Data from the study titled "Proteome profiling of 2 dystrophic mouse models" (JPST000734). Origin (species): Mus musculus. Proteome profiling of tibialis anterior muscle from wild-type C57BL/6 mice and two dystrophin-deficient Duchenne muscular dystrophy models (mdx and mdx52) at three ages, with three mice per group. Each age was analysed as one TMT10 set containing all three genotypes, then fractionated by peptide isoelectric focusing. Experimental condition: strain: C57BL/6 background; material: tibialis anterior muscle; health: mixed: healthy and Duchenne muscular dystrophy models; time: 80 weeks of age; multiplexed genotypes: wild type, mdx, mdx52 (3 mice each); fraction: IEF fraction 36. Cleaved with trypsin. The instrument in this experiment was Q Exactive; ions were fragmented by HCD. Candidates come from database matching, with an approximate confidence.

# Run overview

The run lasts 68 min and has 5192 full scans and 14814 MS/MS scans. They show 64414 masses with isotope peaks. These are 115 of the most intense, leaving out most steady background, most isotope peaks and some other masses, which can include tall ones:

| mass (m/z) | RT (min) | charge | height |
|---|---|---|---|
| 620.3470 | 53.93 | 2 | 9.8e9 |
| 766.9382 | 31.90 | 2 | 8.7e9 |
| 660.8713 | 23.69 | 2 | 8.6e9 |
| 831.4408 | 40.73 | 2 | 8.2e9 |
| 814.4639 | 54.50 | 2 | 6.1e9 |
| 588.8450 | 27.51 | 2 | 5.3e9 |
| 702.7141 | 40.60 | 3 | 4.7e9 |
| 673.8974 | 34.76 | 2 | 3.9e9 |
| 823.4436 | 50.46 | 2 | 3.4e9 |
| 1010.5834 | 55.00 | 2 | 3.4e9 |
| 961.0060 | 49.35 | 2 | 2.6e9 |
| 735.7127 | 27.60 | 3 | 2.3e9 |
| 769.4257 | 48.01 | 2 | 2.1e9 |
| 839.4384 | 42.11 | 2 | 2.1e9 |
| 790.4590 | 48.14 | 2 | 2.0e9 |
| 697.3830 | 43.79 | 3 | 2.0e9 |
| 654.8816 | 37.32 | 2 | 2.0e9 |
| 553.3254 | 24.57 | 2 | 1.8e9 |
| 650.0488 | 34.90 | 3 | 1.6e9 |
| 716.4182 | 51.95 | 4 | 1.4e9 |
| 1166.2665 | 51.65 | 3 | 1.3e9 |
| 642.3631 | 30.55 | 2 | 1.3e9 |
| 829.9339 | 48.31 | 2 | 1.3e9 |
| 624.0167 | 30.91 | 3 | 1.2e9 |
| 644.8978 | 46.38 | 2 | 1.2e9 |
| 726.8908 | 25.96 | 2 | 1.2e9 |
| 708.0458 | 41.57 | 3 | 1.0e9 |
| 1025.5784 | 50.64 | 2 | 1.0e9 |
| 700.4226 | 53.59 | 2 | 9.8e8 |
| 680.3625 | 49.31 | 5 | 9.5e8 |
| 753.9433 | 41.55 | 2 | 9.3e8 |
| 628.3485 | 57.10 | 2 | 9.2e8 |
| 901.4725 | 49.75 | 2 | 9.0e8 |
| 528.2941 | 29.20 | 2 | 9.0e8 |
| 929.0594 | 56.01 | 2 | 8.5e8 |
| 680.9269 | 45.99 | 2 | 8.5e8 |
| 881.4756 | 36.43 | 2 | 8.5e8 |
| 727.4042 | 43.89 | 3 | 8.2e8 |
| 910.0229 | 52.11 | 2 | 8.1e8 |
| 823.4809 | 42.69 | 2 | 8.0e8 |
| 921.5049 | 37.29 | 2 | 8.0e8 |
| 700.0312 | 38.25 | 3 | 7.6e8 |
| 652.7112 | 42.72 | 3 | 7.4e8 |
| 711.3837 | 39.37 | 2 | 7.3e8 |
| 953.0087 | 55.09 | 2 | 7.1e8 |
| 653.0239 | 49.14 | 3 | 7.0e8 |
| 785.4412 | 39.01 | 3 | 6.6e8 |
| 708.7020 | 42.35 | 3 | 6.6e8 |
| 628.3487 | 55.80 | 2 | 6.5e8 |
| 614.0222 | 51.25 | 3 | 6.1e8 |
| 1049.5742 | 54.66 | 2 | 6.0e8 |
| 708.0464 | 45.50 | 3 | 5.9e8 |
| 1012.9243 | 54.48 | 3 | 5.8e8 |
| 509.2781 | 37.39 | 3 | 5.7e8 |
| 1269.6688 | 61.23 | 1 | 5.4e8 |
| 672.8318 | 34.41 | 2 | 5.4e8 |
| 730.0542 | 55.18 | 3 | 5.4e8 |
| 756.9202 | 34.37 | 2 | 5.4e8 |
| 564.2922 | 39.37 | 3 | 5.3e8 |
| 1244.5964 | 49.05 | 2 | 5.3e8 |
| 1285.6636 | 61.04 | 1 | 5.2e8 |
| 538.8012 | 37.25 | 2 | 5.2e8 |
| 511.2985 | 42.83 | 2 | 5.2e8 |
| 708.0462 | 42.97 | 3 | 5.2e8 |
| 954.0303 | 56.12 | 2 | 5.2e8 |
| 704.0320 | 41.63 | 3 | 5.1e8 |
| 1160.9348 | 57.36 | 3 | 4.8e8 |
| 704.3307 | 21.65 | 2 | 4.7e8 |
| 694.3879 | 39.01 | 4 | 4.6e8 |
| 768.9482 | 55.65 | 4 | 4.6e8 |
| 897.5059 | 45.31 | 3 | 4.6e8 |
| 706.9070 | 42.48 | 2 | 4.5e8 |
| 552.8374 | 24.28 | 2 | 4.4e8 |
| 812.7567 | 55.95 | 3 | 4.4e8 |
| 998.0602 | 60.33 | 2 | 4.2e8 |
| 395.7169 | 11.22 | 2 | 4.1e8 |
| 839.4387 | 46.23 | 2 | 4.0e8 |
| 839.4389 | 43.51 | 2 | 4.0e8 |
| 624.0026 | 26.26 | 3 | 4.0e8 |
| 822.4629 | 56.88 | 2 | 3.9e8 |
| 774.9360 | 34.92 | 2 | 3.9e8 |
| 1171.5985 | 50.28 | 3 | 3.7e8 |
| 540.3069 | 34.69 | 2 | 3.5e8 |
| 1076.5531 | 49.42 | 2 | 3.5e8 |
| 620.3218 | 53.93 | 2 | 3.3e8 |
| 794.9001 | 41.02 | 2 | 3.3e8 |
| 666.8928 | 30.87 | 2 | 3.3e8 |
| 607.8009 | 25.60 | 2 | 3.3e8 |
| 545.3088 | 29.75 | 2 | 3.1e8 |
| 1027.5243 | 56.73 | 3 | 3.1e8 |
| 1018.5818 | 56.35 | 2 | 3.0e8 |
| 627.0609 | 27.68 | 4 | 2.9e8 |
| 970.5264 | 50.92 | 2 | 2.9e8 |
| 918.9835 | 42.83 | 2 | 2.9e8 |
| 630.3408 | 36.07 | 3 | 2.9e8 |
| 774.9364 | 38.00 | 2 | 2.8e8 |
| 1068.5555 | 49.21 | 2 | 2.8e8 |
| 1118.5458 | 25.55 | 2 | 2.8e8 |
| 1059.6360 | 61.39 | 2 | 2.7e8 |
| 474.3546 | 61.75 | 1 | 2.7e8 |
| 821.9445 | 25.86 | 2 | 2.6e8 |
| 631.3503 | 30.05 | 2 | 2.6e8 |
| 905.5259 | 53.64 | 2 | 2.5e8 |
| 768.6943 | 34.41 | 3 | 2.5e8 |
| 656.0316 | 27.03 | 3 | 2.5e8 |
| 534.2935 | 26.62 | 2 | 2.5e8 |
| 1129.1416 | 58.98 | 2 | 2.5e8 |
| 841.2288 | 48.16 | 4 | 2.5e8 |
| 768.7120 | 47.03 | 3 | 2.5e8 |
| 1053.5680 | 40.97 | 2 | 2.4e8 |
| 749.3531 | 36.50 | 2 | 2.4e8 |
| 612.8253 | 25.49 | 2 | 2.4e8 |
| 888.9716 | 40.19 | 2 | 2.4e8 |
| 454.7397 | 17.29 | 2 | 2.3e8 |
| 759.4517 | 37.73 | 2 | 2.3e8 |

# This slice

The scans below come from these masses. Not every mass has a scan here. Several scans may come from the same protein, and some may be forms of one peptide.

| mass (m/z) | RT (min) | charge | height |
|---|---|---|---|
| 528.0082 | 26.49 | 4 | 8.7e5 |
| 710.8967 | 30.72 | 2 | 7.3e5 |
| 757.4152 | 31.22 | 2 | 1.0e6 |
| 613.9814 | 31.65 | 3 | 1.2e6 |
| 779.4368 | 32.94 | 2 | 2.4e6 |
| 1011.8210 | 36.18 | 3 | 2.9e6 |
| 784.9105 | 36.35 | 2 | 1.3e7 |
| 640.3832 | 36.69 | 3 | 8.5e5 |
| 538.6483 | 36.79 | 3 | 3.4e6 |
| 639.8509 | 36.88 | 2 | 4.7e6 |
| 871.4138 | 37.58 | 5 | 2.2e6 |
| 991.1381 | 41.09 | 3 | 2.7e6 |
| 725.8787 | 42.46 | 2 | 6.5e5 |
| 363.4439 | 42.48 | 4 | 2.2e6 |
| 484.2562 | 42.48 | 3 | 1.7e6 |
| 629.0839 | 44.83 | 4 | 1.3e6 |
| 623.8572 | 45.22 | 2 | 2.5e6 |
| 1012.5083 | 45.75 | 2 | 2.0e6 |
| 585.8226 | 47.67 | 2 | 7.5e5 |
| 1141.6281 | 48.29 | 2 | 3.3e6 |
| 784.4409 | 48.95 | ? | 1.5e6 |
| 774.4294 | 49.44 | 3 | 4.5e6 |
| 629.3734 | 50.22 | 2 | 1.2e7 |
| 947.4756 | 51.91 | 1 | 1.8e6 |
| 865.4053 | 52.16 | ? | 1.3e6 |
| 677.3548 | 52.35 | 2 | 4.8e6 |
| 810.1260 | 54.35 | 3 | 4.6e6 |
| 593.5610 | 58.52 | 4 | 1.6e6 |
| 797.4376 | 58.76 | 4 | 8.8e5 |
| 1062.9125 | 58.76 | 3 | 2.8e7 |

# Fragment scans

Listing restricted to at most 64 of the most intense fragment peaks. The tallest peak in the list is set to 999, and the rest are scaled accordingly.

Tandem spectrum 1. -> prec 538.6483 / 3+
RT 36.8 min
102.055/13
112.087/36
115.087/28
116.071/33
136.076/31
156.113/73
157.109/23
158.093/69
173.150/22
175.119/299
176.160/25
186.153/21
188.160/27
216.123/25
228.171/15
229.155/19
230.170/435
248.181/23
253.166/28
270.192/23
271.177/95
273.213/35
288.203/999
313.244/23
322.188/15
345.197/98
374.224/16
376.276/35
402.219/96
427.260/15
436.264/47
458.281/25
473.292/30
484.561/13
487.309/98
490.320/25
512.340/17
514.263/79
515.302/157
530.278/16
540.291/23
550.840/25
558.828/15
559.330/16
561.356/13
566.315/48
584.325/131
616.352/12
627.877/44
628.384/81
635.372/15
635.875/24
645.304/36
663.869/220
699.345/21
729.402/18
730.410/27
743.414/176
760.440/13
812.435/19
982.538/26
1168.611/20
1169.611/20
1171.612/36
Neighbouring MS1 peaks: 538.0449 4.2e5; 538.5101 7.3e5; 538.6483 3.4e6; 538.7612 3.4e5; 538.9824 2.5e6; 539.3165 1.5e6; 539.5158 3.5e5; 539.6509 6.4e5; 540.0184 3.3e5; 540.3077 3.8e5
First choice: [TMT6plex]-DGIIDK[TMT6plex]ED[Dehydrated]LR
Match confidence: likely
Runners-up: [TMT6plex]-DGIIDK[TMT6plex]E[Dehydrated]DLR, unlikely
Source protein: Myosin regulatory light chain 11 (Myl11, P97457)
Marked peaks, taking the likeliest candidate:
mz,ion
288.203,y2
230.170,tag ion
175.119,y1
663.869,b8++
743.414,b5
515.302,b3
584.325,int. K[TMT6plex]ED[Dehydrated]
345.197,b1
487.309,a3
402.219,b2
271.177,y2-NH3
628.384,b4
514.263,y4
158.093,y1-NH3
566.315,int. K[TMT6plex]ED[Dehydrated]-H2O
436.264,y5++
112.087,imm R-NH3
473.292,int. DK[TMT6plex]
550.840,b6++
157.109,y1-H2O
270.192,y2-H2O
374.224,a2
635.372,y9++
427.260,y5-H2O++
102.055,imm E

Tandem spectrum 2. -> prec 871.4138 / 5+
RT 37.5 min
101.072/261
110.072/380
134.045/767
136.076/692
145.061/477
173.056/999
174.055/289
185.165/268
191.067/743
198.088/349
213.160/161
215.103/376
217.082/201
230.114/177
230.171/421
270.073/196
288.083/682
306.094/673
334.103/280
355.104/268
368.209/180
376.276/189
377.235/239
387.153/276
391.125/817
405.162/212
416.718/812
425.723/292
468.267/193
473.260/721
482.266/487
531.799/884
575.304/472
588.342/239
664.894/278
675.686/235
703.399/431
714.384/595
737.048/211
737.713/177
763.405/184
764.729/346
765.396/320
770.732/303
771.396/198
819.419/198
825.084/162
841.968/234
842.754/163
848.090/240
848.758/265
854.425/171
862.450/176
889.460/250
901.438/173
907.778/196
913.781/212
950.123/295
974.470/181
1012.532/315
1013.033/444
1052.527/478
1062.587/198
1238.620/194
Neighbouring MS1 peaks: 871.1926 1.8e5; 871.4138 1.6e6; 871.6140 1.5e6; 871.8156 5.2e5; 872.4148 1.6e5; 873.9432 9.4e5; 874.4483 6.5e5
First choice: [TMT6plex]-HGTTHSLVIHDVRPEDQGTYSC[Carbamidomethyl]QAGQDSADTQLLVDGD picked at isotope +1
Match confidence: probable
Source protein: Obscurin-like protein 1 (Obsl1, D3YYU8)
Marked peaks:
mz,ion
173.056,y2-H2O
531.799,b8++
416.718,b6-H2O++
134.045,y1
191.067,y2
473.260,b7-H2O++
136.076,imm Y
288.083,y3-H2O
306.094,y3
714.384,b11++
482.266,b7++
1013.033,b16++ M+1
230.171,tag ion
110.072,imm H
215.103,int. DV
1012.532,b16++
770.732,b19+++
950.123,b23+++
425.723,b6++
387.153,y4-H2O
185.165,int. LV-CO
101.072,imm Q
588.342,b9++
841.968,b13++
405.162,y4
737.048,b18+++
217.082,int. DT
1062.587,b8
763.405,b5
230.114,int. TQ
825.084,b20+++
213.160,int. LV

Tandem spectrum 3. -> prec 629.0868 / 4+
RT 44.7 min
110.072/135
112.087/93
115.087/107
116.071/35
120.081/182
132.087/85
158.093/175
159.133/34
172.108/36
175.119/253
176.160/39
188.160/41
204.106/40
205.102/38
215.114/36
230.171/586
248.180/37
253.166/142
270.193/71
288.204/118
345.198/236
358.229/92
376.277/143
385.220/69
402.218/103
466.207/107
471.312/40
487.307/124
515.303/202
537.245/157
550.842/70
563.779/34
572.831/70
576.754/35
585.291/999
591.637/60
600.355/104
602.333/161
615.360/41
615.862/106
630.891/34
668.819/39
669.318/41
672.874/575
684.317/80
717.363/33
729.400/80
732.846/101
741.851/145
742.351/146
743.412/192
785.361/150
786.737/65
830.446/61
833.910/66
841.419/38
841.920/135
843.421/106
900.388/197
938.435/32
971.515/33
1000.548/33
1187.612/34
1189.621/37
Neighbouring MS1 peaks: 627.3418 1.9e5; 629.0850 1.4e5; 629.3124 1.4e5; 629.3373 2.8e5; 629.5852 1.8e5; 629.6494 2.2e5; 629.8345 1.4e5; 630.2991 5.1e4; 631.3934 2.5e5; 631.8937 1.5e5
First choice: [TMT6plex]-DGIIDK[TMT6plex]EDLRDTFAAM[Dioxidation]GR
Match confidence: probable
Source protein: Myosin regulatory light chain 11 (Myl11, P97457)
Marked peaks:
mz,ion
585.291,y10++
230.171,tag ion
672.874,b8++
175.119,y1
345.198,b1
515.303,b3
900.388,y8
743.412,b5
120.081,imm F
158.093,y1-NH3
602.333,int. DK[TMT6plex]E
537.245,y5
785.361,y7
487.307,a3
466.207,y4
402.218,b2
112.087,imm R-NH3
684.317,y6
270.193,int. LR
550.842,b6++
385.220,int. DLR
615.360,b7++
215.114,y2-NH3
717.363,int. DK[TMT6plex]ED

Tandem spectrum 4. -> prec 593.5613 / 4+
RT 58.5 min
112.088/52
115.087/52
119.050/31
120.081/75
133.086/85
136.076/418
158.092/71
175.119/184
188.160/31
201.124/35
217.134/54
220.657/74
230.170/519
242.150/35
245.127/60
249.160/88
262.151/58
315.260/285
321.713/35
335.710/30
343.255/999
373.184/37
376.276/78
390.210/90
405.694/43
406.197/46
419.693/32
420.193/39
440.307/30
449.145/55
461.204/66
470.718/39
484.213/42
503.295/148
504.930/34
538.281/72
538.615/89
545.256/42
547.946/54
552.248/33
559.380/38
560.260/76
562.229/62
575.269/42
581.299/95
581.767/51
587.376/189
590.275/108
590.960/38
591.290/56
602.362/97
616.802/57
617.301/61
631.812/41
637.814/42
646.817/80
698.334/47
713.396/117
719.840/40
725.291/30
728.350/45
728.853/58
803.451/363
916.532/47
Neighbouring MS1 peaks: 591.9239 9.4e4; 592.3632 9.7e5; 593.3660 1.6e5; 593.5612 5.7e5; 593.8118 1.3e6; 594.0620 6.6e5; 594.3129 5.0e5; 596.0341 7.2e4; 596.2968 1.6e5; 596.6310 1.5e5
First choice: [TMT6plex]-IPFTDIYIGGAPQEVLQSR with a calcium ion in place of two protons (+37.947 Da); the site is not settled
Match confidence: probable
Source protein: Laminin subunit alpha-4 (Lama4, P97927)
Marked peaks:
mz,ion
343.255,b1
230.170,tag ion
136.076,imm Y
803.451,b5
315.260,a1
587.376,b3
175.119,y1
503.295,y4
590.275,y11++
602.362,y5
390.210,y3
646.817,y12++
120.081,imm F
158.092,y1-NH3
461.204,int. PFTD
245.127,y2-NH3
728.853,y13++ M+1
262.151,y2
112.088,imm R-NH3
581.767,y11-NH3++
916.532,b6
728.350,y13++
637.814,y12-H2O++
719.840,y13-NH3++
559.380,a3
373.184,y3-NH3
242.150,int. LQ
440.307,b2

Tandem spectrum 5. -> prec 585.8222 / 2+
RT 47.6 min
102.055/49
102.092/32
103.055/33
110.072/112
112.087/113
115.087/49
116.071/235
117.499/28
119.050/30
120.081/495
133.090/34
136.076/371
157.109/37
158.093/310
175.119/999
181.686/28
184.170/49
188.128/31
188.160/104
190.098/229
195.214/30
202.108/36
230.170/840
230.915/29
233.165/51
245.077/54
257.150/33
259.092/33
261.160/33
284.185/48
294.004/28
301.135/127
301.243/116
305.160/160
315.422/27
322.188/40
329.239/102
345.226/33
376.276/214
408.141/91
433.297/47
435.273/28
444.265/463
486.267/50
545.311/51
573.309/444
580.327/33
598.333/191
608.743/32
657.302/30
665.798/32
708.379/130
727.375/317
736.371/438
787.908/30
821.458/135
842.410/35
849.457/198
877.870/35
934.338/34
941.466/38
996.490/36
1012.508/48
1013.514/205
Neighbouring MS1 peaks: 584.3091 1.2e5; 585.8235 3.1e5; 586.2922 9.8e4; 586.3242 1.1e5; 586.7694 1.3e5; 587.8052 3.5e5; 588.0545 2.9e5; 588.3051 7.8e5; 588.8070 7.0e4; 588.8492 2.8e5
First choice: [TMT6plex]-VDEYLFR
Match confidence: confident
Source protein: E3 ubiquitin-protein ligase RNF213 (Rnf213, E9Q555)
Marked peaks:
mz,ion
175.119,y1
230.170,tag ion
120.081,imm F
444.265,b2
573.309,b3
736.371,b4
136.076,imm Y
727.375,y5
158.093,y1-NH3
849.457,b5
598.333,y4
305.160,y2-NH3
821.458,a5
708.379,a4
301.243,a1
112.087,imm R-NH3
329.239,b1
408.141,int. DEY
245.077,int. DE
545.311,a3
233.165,int. LF-CO
102.055,imm E
322.188,y2
157.109,y1-H2O
842.410,y6
261.160,int. LF
580.327,y4-H2O
435.273,y3

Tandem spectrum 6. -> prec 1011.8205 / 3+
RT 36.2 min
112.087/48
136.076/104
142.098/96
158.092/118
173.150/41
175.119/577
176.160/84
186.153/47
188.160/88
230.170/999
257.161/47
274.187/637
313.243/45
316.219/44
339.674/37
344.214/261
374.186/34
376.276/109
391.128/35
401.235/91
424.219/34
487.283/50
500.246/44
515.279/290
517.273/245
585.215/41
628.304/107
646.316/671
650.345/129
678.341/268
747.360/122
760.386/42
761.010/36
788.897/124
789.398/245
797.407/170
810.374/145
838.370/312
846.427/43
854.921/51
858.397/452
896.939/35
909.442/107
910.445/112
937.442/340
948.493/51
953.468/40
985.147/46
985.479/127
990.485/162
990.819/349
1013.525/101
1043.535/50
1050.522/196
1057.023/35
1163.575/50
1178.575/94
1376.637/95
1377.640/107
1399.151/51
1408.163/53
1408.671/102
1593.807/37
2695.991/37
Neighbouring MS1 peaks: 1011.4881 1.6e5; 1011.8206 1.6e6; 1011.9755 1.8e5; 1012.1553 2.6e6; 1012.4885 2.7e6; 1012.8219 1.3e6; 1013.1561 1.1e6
First choice: [TMT6plex]-NGNYC[Carbamidomethyl]VLQM[Oxidation]DQSYK[TMT6plex]PDENEVR
Match confidence: confident
Source protein: Bifunctional purine biosynthesis protein ATIC (Atic, Q9CWJ9)
Marked peaks:
mz,ion
230.170,tag ion
646.316,y5
274.187,y2
175.119,y1
858.397,y7
990.819,precursor-CH4SO+++ M+1
937.442,b6
838.370,b5
515.279,b3
678.341,b4
344.214,b1
517.273,y4
1050.522,b7
797.407,y11++
990.485,precursor-CH4SO+++
810.374,a5
650.345,a4
788.897,y11-NH3++
158.092,y1-NH3
910.445,a6 M+1
909.442,a6
628.304,y5-H2O
136.076,imm Y
1178.575,b8
401.235,b2
854.921,y12++
487.283,a3
112.087,imm R-NH3
257.161,y2-NH3
316.219,a1
500.246,y4-NH3
585.215,int. PDENE
1593.807,y11
391.128,int. QM[Oxidation]D

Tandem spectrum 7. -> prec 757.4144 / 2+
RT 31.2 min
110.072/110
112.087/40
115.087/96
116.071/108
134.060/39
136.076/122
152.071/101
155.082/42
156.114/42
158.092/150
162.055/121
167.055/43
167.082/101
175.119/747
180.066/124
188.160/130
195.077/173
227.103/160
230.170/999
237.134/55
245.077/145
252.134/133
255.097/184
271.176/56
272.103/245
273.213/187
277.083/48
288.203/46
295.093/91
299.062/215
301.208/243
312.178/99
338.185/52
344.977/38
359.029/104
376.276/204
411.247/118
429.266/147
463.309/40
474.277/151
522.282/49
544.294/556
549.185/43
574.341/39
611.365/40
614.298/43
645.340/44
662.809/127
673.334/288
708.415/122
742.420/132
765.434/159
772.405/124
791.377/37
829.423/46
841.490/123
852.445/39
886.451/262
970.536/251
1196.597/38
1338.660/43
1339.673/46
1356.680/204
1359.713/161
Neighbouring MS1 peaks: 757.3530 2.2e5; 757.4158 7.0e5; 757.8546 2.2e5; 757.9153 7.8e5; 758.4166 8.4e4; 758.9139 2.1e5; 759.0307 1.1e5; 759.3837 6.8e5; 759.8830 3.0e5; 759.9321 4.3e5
First choice: [TMT6plex]-AQDEVGGPATALR
Match confidence: confident
Source protein: Collagen alpha-5(VI) chain (Col6a5, A6H584)
Marked peaks:
mz,ion
230.170,tag ion
175.119,y1
544.294,b3
673.334,b4
886.451,b7
970.536,y10
301.208,b1
273.213,a1
158.092,y1-NH3
429.266,b2
742.420,y8
772.405,b5
841.490,y9
271.176,y2-NH3
829.423,b6
288.203,y2
645.340,a4
112.087,imm R-NH3
1196.597,y12-NH3

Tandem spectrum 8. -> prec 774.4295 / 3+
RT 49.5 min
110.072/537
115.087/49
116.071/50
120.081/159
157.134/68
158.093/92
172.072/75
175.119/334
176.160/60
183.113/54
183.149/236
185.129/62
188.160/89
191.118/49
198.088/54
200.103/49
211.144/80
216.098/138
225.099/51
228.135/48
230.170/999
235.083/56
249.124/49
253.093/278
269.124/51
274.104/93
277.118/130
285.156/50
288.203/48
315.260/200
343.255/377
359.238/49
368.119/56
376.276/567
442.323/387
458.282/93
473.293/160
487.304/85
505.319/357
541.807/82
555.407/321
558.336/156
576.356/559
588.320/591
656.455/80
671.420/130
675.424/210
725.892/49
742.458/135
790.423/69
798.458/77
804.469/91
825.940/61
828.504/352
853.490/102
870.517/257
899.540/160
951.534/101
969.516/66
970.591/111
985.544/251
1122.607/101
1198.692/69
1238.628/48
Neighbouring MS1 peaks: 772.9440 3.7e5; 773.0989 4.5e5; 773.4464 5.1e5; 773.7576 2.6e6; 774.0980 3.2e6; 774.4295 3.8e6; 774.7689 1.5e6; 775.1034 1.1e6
First choice: [TMT6plex]-IVITGDAALDHDQALAQAIR picked at isotope +1
Match confidence: probable
Source protein: Band 4.1-like protein 2 (Epb41l2, O70318)
Marked peaks:
mz,ion
230.170,tag ion
110.072,imm H
442.323,b2
343.255,b1
828.504,b6
175.119,y1
555.407,b3
253.093,int. DH
870.517,y8
985.544,y9
315.260,a1
899.540,b7
558.336,y5
742.458,y7
671.420,y6
853.490,y8-NH3
1122.607,y10
274.104,int. TGD
158.093,y1-NH3
487.304,y4
656.455,b4
1198.692,b10
157.134,int. AL-CO
185.129,int. AL
368.119,int. DHD
225.099,int. DH-CO
725.892,b12++
359.238,y3
200.103,int. QA
288.203,y2

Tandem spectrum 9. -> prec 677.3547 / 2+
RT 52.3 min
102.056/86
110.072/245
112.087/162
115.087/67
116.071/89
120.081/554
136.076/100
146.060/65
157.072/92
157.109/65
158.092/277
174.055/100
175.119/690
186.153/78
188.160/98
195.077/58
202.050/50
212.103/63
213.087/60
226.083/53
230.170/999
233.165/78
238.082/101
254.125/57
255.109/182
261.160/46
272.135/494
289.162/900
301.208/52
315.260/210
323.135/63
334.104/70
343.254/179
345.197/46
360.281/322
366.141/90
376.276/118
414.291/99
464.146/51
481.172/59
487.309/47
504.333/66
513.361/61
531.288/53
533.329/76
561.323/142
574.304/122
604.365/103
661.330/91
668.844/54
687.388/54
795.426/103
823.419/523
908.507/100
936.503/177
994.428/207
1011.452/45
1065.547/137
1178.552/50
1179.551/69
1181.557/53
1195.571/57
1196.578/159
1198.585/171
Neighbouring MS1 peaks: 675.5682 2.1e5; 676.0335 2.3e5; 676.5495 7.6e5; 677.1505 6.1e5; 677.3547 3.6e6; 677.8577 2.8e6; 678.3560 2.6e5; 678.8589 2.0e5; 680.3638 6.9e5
First choice: [TMT6plex]-AP[Oxidation]FDLFENR
Match confidence: possible
Runners-up: [TMT6plex]-AP[Oxidation]FDFLENR, unlikely
Source protein: Heat shock protein HSP 90-alpha (Hsp90aa1, P07901), if the peptide is right
Marked peaks, taking the likeliest candidate:
mz,ion
230.170,tag ion
289.162,y2
175.119,y1
120.081,imm F
272.135,y2-NH3
158.092,y1-NH3
936.503,b6
112.087,imm R-NH3
561.323,b3
1065.547,b7
908.507,a6
661.330,y5-NH3
102.056,imm E
533.329,a3
157.109,y1-H2O
668.844,precursor-NH3++
301.208,b1

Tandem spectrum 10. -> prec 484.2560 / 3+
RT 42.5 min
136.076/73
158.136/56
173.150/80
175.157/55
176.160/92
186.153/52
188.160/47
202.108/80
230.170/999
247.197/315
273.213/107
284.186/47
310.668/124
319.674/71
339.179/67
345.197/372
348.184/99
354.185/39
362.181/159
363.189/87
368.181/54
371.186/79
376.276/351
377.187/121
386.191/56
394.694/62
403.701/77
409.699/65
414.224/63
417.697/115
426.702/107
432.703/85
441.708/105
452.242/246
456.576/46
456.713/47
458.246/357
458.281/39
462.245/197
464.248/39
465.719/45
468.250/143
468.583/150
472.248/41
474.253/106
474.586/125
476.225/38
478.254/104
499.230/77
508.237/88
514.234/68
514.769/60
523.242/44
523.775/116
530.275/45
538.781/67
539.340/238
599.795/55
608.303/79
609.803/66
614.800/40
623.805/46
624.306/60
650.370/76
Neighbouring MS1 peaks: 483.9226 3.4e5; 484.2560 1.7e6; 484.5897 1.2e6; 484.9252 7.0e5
First choice: [TMT6plex]-DISLSEYK[TMT6plex] + a calcium ion in place of two protons (+37.947 Da) (site open)
Match confidence: probable
Source protein: Peroxiredoxin-1 (Prdx1, P35700)
Marked peaks:
mz,ion
230.170,tag ion
345.197,b1
376.276,y1
539.340,y2
478.254,precursor-H2O+++
136.076,imm Y
458.281,b2

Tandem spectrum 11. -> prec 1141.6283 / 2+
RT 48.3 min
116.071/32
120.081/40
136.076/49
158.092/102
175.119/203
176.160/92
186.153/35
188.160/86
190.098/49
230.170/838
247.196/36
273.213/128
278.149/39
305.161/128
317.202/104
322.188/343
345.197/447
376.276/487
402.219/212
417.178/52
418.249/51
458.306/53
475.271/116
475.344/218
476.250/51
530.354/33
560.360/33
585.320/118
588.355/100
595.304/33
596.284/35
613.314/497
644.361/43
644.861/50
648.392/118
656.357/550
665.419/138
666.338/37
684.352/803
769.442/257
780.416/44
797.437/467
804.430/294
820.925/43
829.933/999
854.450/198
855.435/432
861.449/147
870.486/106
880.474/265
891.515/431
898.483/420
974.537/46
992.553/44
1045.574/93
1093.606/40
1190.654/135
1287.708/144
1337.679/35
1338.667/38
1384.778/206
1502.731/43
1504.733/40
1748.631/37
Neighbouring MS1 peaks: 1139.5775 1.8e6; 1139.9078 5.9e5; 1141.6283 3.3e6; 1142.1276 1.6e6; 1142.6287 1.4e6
First choice: [TMT6plex]-DGPNALTPPPTTPEW[Trp->Kynurenin]VK[TMT6plex]
Match confidence: probable
Source protein: Sodium/potassium-transporting ATPase subunit alpha-2 (Atp1a2, Q6PIE5) (or a close relative)
Marked peaks:
mz,ion
230.170,tag ion
684.352,b5
656.357,a5
613.314,b4
376.276,y1
797.437,b6
345.197,b1
891.515,y5
898.483,b7
880.474,b7-H2O
769.442,a6
475.344,y2
402.219,b2
1384.778,y10
1287.708,y9
665.419,y3
1190.654,y8
585.320,a4
648.392,y3-NH3
870.486,a7
317.202,a1
417.178,int. PEW[Trp->Kynurenin]
644.861,y9++ M+1
992.553,y6
780.416,b6-NH3
644.361,y9++
1093.606,y7
666.338,b5-H2O
596.284,b4-NH3
595.304,b4-H2O

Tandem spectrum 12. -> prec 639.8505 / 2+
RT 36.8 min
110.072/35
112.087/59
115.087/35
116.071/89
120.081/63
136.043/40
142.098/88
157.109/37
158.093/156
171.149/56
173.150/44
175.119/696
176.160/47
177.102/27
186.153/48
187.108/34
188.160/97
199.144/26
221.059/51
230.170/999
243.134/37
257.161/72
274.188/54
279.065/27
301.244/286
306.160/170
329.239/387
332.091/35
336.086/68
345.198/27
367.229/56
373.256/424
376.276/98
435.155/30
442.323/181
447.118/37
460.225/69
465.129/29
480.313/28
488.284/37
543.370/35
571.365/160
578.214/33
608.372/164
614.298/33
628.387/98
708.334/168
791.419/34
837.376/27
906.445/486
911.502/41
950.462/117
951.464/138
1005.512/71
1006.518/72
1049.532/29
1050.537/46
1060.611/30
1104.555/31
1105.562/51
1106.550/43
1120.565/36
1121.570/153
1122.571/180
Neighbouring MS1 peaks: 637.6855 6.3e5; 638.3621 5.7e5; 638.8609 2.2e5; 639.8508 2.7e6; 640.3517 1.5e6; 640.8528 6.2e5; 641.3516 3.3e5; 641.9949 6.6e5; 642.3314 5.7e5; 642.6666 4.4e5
First choice: [TMT6plex]-VLEGM[Dioxidation]DVVR
Match confidence: probable
Source protein: Peptidyl-prolyl cis-trans isomerase B (Ppib, P24369)
Marked peaks:
mz,ion
230.170,tag ion
175.119,y1
906.445,b6
373.256,y3
329.239,b1
301.244,a1
442.323,b2
708.334,y6
571.365,b3
158.093,y1-NH3
951.464,y8 M+1
950.462,y8
628.387,b4
257.161,y2-NH3
1006.518,b7 M+1
1005.512,b7
336.086,int. GM[Dioxidation]D
112.087,imm R-NH3
171.149,int. VV-CO
274.188,y2
221.059,int. GM[Dioxidation]
488.284,y4
243.134,int. LE
157.109,y1-H2O
543.370,a3
791.419,b5
435.155,int. GM[Dioxidation]DV
465.129,int. EGM[Dioxidation]D
279.065,int. M[Dioxidation]D
837.376,y7
199.144,int. VV

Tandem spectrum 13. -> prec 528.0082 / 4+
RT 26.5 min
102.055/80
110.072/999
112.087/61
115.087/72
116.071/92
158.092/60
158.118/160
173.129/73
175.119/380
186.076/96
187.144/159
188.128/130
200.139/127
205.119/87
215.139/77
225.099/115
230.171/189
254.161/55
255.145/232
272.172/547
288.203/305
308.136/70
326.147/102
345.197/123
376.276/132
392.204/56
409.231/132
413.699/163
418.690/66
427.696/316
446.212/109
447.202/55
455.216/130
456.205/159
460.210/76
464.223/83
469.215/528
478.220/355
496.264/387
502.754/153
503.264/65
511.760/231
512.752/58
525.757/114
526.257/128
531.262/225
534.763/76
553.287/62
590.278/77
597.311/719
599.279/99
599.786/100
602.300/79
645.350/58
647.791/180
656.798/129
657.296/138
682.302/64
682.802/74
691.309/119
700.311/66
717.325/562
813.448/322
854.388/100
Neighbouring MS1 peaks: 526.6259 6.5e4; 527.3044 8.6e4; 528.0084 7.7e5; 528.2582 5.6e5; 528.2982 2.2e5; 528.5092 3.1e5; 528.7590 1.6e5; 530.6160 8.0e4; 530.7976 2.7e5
First choice: [TMT6plex]-DGEADHTLEDSITSHPR
Match confidence: confident
Source protein: Type II inositol 3,4-bisphosphate 4-phosphatase (Inpp4b, Q6P1Y8)
Marked peaks:
mz,ion
110.072,imm H
597.311,y5
717.325,b5
272.172,y2
469.215,b7-H2O++
496.264,y4
175.119,y1
478.220,b7++
427.696,b6++
255.145,y2-NH3
531.262,b3
230.171,tag ion
647.791,b10-H2O++
187.144,int. TL-CO
657.296,b10++ M+1
409.231,y3
656.798,b10++
526.257,b8-H2O++ M+1
345.197,b1
691.309,b11-H2O++
225.099,int. SH
525.757,b8-H2O++
326.147,int. TSH
599.786,b9++ M+1
854.388,b6
599.279,b9++
205.119,y3++
102.055,imm E
602.300,b4
215.139,int. TL
590.278,b9-H2O++
534.763,b8++
308.136,int. TSH-H2O
418.690,b6-H2O++
700.311,b11++
503.264,a3
112.087,imm R-NH3
158.092,y1-NH3
392.204,y3-NH3
254.161,y2-H2O

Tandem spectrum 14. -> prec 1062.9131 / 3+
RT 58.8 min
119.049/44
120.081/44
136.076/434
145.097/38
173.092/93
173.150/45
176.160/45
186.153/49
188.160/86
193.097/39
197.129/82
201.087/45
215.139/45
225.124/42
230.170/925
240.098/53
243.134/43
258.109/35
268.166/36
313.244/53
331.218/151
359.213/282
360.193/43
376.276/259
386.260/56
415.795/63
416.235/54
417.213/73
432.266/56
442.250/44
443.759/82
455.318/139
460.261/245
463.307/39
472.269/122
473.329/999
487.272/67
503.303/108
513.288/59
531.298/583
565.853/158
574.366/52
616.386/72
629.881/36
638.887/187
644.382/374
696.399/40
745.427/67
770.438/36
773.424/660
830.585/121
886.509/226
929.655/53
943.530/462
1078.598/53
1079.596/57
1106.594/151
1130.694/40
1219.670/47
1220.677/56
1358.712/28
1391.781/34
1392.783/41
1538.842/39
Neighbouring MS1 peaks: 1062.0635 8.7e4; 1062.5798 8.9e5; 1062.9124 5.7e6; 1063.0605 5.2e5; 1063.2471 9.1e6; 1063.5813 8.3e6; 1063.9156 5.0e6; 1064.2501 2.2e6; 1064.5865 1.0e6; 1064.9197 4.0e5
First choice: [TMT6plex]-ETAIELGYLTAEQFDEW[Dioxidation]VK[TMT6plex]PK[TMT6plex]
Match confidence: probable
Source protein: Fumarate hydratase, mitochondrial (Fh, P97807)
Marked peaks:
mz,ion
473.329,y2
230.170,tag ion
773.424,b5
531.298,b3
943.530,b7
136.076,imm Y
644.382,b4
359.213,b1
376.276,y1
460.261,b2
886.509,b6
638.887,y6++
565.853,y5-NH3++
331.218,a1
1106.594,b8
455.318,y2-H2O
830.585,y3
503.303,a3
173.092,int. TA
197.129,int. LT-H2O
616.386,a4
745.427,a5
415.795,y3++
513.288,b3-H2O
1079.596,a8 M+1
432.266,a2
1220.677,b9 M+1
1078.598,a8
240.098,int. EQ-H2O
929.655,y4
574.366,y5++
1219.670,b9
215.139,int. LT
201.087,int. AE
120.081,imm F
442.250,b2-H2O
243.134,int. IE
225.124,int. IE-H2O
696.399,y7++
1130.694,y5-NH3
145.097,int. TA-CO
629.881,y6-H2O++
258.109,int. EQ

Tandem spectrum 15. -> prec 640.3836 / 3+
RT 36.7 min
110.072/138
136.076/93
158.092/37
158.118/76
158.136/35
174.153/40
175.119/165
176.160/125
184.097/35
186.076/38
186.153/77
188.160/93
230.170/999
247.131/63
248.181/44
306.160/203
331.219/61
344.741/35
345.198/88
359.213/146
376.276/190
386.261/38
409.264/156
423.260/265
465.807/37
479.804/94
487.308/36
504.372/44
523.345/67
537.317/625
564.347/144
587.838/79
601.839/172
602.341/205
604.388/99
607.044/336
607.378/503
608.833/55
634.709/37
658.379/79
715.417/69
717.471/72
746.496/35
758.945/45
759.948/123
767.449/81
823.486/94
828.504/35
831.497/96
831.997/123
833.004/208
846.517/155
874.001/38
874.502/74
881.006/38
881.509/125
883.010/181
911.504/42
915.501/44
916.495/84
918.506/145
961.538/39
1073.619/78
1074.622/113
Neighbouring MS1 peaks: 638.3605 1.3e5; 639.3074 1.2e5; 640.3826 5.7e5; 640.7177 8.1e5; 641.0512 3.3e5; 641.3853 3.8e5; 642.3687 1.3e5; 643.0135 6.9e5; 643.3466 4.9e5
First choice: [TMT6plex]-EK[TMT6plex]ELDELK[Succinyl]K[TMT6plex]
Match confidence: probable
Source protein: Sodium/potassium-transporting ATPase subunit alpha-2 (Atp1a2, Q6PIE5)
Marked peaks:
mz,ion
230.170,tag ion
537.317,b5++
423.260,b3++
602.341,y7++
376.276,y1
601.839,b6++
846.517,y4
359.213,b1
1074.622,y6
604.388,y2
479.804,b4++
658.379,b7++
1073.619,b5
717.471,y3
715.417,int. K[TMT6plex]ELD
331.219,a1
961.538,y5
634.709,precursor-NH3+++
828.504,y4-H2O

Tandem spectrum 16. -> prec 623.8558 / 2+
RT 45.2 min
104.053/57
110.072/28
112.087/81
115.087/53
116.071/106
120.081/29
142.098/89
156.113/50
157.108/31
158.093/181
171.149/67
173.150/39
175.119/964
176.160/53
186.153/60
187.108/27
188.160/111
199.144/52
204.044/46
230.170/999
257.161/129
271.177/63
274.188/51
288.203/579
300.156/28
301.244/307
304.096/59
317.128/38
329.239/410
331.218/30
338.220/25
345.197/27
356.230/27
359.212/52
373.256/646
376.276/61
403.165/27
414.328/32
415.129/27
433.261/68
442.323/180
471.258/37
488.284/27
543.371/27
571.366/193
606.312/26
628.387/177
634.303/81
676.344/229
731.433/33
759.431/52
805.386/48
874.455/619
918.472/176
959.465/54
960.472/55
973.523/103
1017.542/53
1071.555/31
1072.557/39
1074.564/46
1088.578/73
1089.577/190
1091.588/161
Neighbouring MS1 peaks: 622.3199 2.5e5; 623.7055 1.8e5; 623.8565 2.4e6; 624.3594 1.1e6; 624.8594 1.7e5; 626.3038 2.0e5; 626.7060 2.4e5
Relative to scan 12, the neutral mass is about 31.99 Da lighter. Shared peaks include that scan's b1, b2, b3, b4, y1, y2, y3 and y4. Shifted by that mass: that scan's b5 to 759.431, b6 to 874.455, b7 to 973.523, y6 to 676.344, y7 to 805.386.
First choice: [TMT6plex]-VLEGMDVVR
Match confidence: confident
Source protein: Peptidyl-prolyl cis-trans isomerase B (Ppib, P24369)
Marked peaks:
mz,ion
230.170,tag ion
175.119,y1
373.256,y3
874.455,b6
329.239,b1
301.244,a1
676.344,y6
571.366,b3
158.093,y1-NH3
442.323,b2
628.387,b4
918.472,y8
257.161,y2-NH3
973.523,b7
112.087,imm R-NH3
171.149,int. VV-CO
304.096,int. GMD
104.053,imm M
759.431,b5
199.144,int. VV
274.188,y2
805.386,y7
471.258,y4-NH3
731.433,a5
414.328,a2
157.108,y1-H2O
300.156,int. LEG
543.371,a3
488.284,y4
356.230,y3-NH3
403.165,int. GMDV

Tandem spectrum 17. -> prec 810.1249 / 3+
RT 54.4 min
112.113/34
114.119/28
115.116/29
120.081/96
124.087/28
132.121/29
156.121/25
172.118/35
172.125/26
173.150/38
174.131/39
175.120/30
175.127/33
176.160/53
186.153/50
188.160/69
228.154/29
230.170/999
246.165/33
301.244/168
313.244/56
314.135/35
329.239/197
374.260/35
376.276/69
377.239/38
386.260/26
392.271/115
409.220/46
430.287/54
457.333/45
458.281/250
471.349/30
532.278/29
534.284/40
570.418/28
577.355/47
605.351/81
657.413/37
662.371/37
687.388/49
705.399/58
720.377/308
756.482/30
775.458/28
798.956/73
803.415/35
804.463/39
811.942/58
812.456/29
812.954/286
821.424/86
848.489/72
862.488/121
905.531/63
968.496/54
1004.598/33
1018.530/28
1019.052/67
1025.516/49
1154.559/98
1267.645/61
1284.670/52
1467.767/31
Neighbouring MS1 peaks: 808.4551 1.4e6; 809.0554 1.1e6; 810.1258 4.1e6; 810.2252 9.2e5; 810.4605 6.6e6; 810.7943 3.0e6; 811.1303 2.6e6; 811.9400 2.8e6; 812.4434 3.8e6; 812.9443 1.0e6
First choice: [TMT6plex]-VEFDTFGELK[TMT6plex]VP[Oxidation]TDK[TMT6plex]
Match confidence: likely
Source protein: Fumarate hydratase, mitochondrial (Fh, P97807), if the peptide is right
Marked peaks:
mz,ion
230.170,tag ion
720.377,b4
812.954,b10++
458.281,b2
329.239,b1
301.244,a1
862.488,b11++
1154.559,b8
120.081,imm F
821.424,b5
605.351,b3
376.276,y1
1267.645,b9
705.399,y4
968.496,b6
430.287,a2
1025.516,b7
687.388,y4-H2O
577.355,a3
457.333,int. K[TMT6plex]V
804.463,y5
657.413,int. GELK[TMT6plex]
803.415,b5-H2O
471.349,int. LK[TMT6plex]
1018.530,b14-NH3++
570.418,int. LK[TMT6plex]V

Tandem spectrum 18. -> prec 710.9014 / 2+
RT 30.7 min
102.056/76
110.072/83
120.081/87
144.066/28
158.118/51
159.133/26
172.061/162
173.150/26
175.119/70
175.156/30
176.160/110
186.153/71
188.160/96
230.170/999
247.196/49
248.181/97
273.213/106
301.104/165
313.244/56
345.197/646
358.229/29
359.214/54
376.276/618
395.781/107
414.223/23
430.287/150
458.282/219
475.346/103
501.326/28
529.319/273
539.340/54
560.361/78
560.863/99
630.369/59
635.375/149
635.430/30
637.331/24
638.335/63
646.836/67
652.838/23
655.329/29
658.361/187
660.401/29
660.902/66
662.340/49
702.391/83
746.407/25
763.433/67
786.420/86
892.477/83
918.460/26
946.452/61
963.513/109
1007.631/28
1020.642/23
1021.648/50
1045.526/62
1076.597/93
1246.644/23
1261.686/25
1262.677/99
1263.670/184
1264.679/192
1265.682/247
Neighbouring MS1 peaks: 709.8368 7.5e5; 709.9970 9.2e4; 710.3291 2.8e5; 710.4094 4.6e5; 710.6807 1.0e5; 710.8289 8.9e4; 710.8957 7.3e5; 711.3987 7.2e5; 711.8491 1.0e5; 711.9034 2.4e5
First choice: [TMT6plex]-DLAEQC[Carbamidomethyl]VK[TMT6plex]
Match confidence: confident
Source protein: E3 ubiquitin-protein ligase HECTD1 (Hectd1, Q69ZR2)
Marked peaks:
mz,ion
230.170,tag ion
345.197,b1
376.276,y1
529.319,b3
458.282,b2
658.361,b4
430.287,a2
635.375,y3
963.513,y6
475.346,y2
1076.597,y7
786.420,b5
892.477,y5
702.391,precursor-NH3++
102.056,imm E
763.433,y4
1045.526,b7
946.452,b6
630.369,a4
501.326,a3
918.460,a6
746.407,y4-NH3

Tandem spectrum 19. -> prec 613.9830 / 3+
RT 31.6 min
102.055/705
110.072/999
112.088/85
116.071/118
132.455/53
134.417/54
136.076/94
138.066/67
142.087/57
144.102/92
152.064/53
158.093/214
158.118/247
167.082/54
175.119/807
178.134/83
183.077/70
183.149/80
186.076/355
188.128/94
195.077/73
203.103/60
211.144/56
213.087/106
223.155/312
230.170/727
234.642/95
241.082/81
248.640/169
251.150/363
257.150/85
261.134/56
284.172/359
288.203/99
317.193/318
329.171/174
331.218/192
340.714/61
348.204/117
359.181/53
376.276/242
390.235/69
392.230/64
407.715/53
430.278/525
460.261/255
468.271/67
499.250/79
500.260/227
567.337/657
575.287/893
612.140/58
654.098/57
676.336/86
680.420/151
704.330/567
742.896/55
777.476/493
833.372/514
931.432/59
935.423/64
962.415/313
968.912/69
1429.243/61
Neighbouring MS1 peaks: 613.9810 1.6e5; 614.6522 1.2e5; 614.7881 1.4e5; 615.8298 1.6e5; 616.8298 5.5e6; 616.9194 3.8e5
First choice: [TMT6plex]-TEDEEETPLHIAAR
Match confidence: confident
Source protein: Ankyrin repeat and SOCS box protein 10 (Asb10, Q91ZT7)
Marked peaks:
mz,ion
110.072,imm H
575.287,b3
175.119,y1
230.170,tag ion
102.055,imm E
567.337,y5
704.330,b4
430.278,y4
833.372,b5
777.476,y7
251.150,int. LH
284.172,y5++
317.193,y3
962.415,b6
223.155,int. LH-CO
460.261,b2
158.093,y1-NH3
331.218,b1
680.420,y6
348.204,int. PLH
676.336,a4
112.088,imm R-NH3
183.149,int. PL-CO
340.714,y6++
211.144,int. PL

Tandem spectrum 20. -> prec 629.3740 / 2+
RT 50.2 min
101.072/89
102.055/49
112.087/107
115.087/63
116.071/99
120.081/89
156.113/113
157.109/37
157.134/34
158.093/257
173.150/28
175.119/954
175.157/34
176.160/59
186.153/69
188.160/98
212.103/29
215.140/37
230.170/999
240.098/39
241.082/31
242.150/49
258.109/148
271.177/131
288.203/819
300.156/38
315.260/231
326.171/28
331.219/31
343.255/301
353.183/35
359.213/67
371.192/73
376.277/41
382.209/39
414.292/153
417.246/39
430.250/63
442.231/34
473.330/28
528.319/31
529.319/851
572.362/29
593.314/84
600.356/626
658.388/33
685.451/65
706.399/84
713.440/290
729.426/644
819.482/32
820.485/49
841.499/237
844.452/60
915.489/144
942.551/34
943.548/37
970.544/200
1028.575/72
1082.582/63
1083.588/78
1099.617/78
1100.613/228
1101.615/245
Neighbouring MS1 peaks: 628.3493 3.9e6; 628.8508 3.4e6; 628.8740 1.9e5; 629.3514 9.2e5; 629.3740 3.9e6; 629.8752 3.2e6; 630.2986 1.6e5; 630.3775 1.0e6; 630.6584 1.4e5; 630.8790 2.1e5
First choice: [TMT6plex]-LADALQELR
Match confidence: confident
Source protein: Prelamin-A/C (Lmna, P48678)
Marked peaks:
mz,ion
230.170,tag ion
175.119,y1
529.319,b3
288.203,y2
729.426,y6
600.356,b4
343.255,b1
713.440,b5
158.093,y1-NH3
841.499,b6
315.260,a1
970.544,b7
414.292,b2
258.109,int. QE
915.489,y8
271.177,y2-NH3
112.087,imm R-NH3
101.072,imm Q
371.192,int. LQE
844.452,y7
242.150,int. LQ
102.055,imm E
417.246,y3
240.098,int. QE-H2O
300.156,int. DAL
157.109,y1-H2O
943.548,a7 M+1
353.183,int. LQE-H2O
942.551,a7
442.231,int. ALQE
658.388,y5
572.362,a4

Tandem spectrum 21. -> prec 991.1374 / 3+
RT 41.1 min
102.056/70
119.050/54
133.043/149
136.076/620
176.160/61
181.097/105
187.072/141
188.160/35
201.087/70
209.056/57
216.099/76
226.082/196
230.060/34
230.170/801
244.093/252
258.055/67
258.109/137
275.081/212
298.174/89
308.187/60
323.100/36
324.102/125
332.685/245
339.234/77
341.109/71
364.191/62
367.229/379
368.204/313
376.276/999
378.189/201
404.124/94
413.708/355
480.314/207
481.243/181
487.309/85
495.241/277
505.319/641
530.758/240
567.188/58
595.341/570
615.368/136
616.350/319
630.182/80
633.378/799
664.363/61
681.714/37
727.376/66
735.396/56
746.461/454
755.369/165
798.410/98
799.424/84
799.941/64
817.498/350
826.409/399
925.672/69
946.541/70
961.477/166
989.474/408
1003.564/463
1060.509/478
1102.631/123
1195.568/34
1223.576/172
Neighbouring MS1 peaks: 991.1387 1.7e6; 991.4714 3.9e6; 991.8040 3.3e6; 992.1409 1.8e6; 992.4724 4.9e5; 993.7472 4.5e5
First choice: [TMT6plex]-HIDC[Carbamidomethyl]AYAYC[Carbamidomethyl]NENEVGEAIQEK[TMT6plex]
Match confidence: confident
Source protein: Aldose reductase-related protein 2 (Akr1b8, P45377)
Marked peaks:
mz,ion
376.276,y1
230.170,tag ion
633.378,y3
505.319,y2
136.076,imm Y
595.341,b3
1060.509,b7
1003.564,y7
746.461,y4
989.474,b6
826.409,b5
367.229,b1
413.708,b5++
817.498,y5
495.241,b6++
244.093,int. NE
530.758,b7++
275.081,int. C[Carbamidomethyl]N
480.314,b2
378.189,b4++
226.082,int. NE-H2O
1223.576,b8
961.477,a6
755.369,b4
133.043,imm C(cam)
187.072,int. GE
258.109,int. QE
615.368,y3-H2O
324.102,int. YC[Carbamidomethyl]
1102.631,y8
798.410,a5
404.124,int. C[Carbamidomethyl]NE
298.174,b3++
487.309,y2-H2O
339.234,a1
216.099,int. NE-CO
946.541,y6
201.087,int. EA
102.056,imm E
727.376,a4
664.363,y10-H2O++
308.187,y3-H2O++
567.188,int. YC[Carbamidomethyl]NE

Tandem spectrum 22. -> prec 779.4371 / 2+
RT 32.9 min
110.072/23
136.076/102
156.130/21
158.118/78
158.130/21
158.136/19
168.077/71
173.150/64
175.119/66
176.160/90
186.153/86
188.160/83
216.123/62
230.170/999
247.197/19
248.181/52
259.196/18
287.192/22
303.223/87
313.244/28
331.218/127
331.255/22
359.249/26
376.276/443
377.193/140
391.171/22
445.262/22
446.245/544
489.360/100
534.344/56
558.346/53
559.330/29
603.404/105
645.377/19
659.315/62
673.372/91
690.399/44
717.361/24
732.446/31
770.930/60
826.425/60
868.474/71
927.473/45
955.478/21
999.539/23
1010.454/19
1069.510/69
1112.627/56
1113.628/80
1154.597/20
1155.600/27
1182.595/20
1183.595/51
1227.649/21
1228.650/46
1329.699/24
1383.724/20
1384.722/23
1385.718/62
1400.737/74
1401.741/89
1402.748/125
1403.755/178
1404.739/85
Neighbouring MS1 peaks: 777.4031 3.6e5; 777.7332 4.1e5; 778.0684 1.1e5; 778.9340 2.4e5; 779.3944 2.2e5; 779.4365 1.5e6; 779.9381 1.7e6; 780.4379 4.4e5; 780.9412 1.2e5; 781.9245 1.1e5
First choice: [TMT6plex]-TDLNH[Oxidation]ENLK[TMT6plex]
Match confidence: probable
Source protein: Creatine kinase M-type (Ckm, P07310)
Marked peaks:
mz,ion
230.170,tag ion
446.245,b2
376.276,y1
331.218,b1
603.404,y3
489.360,y2
673.372,b4
303.223,a1
868.474,y5-NH3
1069.510,b7
826.425,b5
770.930,precursor-NH3++
1112.627,y7
927.473,a6
732.446,y4
559.330,b3
1155.600,a8 M+1
359.249,y1-NH3
110.072,imm H
999.539,y6
955.478,b6
1227.649,y8
1182.595,b8
1154.597,a8
645.377,a4

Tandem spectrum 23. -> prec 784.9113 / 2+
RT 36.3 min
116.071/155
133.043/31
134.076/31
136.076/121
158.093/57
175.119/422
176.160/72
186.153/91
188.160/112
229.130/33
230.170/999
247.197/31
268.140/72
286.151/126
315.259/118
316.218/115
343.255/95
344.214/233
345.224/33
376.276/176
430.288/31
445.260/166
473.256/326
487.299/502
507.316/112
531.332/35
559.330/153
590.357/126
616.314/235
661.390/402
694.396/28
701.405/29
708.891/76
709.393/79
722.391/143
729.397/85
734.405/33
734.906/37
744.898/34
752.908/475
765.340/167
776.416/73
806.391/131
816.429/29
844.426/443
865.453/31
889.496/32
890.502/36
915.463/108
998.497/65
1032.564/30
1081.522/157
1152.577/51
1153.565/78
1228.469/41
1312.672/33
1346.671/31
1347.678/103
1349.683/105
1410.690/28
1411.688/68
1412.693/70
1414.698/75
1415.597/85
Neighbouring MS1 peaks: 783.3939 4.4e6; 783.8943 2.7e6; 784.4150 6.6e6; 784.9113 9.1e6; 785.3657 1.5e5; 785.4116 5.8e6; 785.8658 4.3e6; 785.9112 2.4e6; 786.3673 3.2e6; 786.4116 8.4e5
First choice: [TMT6plex]-NEE[Methyl]LDAM[Oxidation]MK[TMT6plex]
Match confidence: probable
Source protein: Myosin regulatory light chain 11 (Myl11, P97457)
Marked peaks:
mz,ion
230.170,tag ion
752.908,precursor-CH4SO++
844.426,b5
661.390,y4-CH4SO
473.256,b2
616.314,b3
344.214,b1
376.276,y1
445.260,a2
590.357,y3-CH4SO
316.218,a1
507.316,y2
915.463,b6
729.397,b4
776.416,y5-CH4SO
998.497,b7-CH4SO
890.502,y6-CH4SO M+1
889.496,y6-CH4SO
1032.564,y7-CH4SO
701.405,a4
816.429,a5

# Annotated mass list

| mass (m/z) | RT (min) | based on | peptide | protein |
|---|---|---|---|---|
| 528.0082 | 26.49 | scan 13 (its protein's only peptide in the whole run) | [TMT6plex]-DGEADHTLEDSITSHPR | Inpp4b (rests on one peptide) |
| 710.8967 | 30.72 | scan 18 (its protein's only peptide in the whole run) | [TMT6plex]-DLAEQC[Carbamidomethyl]VK[TMT6plex] | Hectd1 (rests on one peptide) |
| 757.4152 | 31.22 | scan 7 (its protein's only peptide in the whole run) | [TMT6plex]-AQDEVGGPATALR | Col6a5 (rests on one peptide) |
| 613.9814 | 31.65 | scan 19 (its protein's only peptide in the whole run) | [TMT6plex]-TEDEEETPLHIAAR | Asb10 (rests on one peptide) |
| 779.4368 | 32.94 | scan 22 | [TMT6plex]-TDLNH[Oxidation]ENLK[TMT6plex] | Ckm |
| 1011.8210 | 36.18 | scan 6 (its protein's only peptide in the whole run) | [TMT6plex]-NGNYC[Carbamidomethyl]VLQM[Oxidation]DQSYK[TMT6plex]PDENEVR | Atic (rests on one peptide) |
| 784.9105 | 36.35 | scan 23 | [TMT6plex]-NEE[Methyl]LDAM[Oxidation]MK[TMT6plex] | Myl11 |
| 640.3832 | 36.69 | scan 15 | [TMT6plex]-EK[TMT6plex]ELDELK[Succinyl]K[TMT6plex] | Atp1a2 |
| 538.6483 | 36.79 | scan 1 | [TMT6plex]-DGIIDK[TMT6plex]ED[Dehydrated]LR (site uncertain) | Myl11 |
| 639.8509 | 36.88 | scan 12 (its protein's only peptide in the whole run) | [TMT6plex]-VLEGM[Dioxidation]DVVR | Ppib (rests on one peptide) |
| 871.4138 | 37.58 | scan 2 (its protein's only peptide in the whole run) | [TMT6plex]-HGTTHSLVIHDVRPEDQGTYSC[Carbamidomethyl]QAGQDSADTQLLVDGD picked at isotope +1 | Obsl1 (rests on one peptide) |
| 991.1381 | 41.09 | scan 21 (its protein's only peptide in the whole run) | [TMT6plex]-HIDC[Carbamidomethyl]AYAYC[Carbamidomethyl]NENEVGEAIQEK[TMT6plex] | Akr1b8 (rests on one peptide) |
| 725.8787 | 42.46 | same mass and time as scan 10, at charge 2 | [TMT6plex]-DISLSEYK[TMT6plex], carrying a calcium ion in place of two protons (+37.947 Da) at an undetermined site | Prdx1 |
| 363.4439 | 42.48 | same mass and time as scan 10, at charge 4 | [TMT6plex]-DISLSEYK[TMT6plex] with a calcium ion in place of two protons (+37.947 Da) (unlocalised) | Prdx1 |
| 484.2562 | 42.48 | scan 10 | [TMT6plex]-DISLSEYK[TMT6plex] plus a calcium ion in place of two protons (+37.947 Da), site not determined | Prdx1 |
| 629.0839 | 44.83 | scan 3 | [TMT6plex]-DGIIDK[TMT6plex]EDLRDTFAAM[Dioxidation]GR | Myl11 |
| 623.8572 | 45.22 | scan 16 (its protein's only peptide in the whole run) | [TMT6plex]-VLEGMDVVR | Ppib (rests on one peptide) |
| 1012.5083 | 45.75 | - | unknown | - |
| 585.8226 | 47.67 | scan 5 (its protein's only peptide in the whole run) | [TMT6plex]-VDEYLFR | Rnf213 (rests on one peptide) |
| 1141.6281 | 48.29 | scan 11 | [TMT6plex]-DGPNALTPPPTTPEW[Trp->Kynurenin]VK[TMT6plex] | Atp1a2 (or a close relative) |
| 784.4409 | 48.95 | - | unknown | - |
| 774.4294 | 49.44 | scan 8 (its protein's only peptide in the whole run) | [TMT6plex]-IVITGDAALDHDQALAQAIR picked at isotope +1 | Epb41l2 (rests on one peptide) |
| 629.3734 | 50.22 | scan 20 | [TMT6plex]-LADALQELR | Lmna |
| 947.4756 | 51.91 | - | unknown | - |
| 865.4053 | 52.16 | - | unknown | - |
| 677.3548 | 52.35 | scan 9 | [TMT6plex]-AP[Oxidation]FDLFENR (uncertain) | Hsp90aa1, if the peptide is right |
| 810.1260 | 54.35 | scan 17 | [TMT6plex]-VEFDTFGELK[TMT6plex]VP[Oxidation]TDK[TMT6plex] (uncertain) | Fh, if the peptide is right |
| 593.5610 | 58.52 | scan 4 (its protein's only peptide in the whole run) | [TMT6plex]-IPFTDIYIGGAPQEVLQSR and a calcium ion in place of two protons (+37.947 Da), position not fixed by the fragments | Lama4 (rests on one peptide) |
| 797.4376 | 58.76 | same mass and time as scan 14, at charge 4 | [TMT6plex]-ETAIELGYLTAEQFDEW[Dioxidation]VK[TMT6plex]PK[TMT6plex] | Fh |
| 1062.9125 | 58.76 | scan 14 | [TMT6plex]-ETAIELGYLTAEQFDEW[Dioxidation]VK[TMT6plex]PK[TMT6plex] | Fh |

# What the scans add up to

- Scans 1, 3 and 23: 3 peptides of Myosin regulatory light chain 11 (Myl11, P97457). These scans cover residues 42-59 and 64-72 of its 169 residues.
- Scans 11 and 15: 2 peptides of Sodium/potassium-transporting ATPase subunit alpha-2 (Atp1a2, Q6PIE5). These scans cover residues 27-35 and 73-89 of its 1020 residues. 1 of the peptides could also come from a close relative.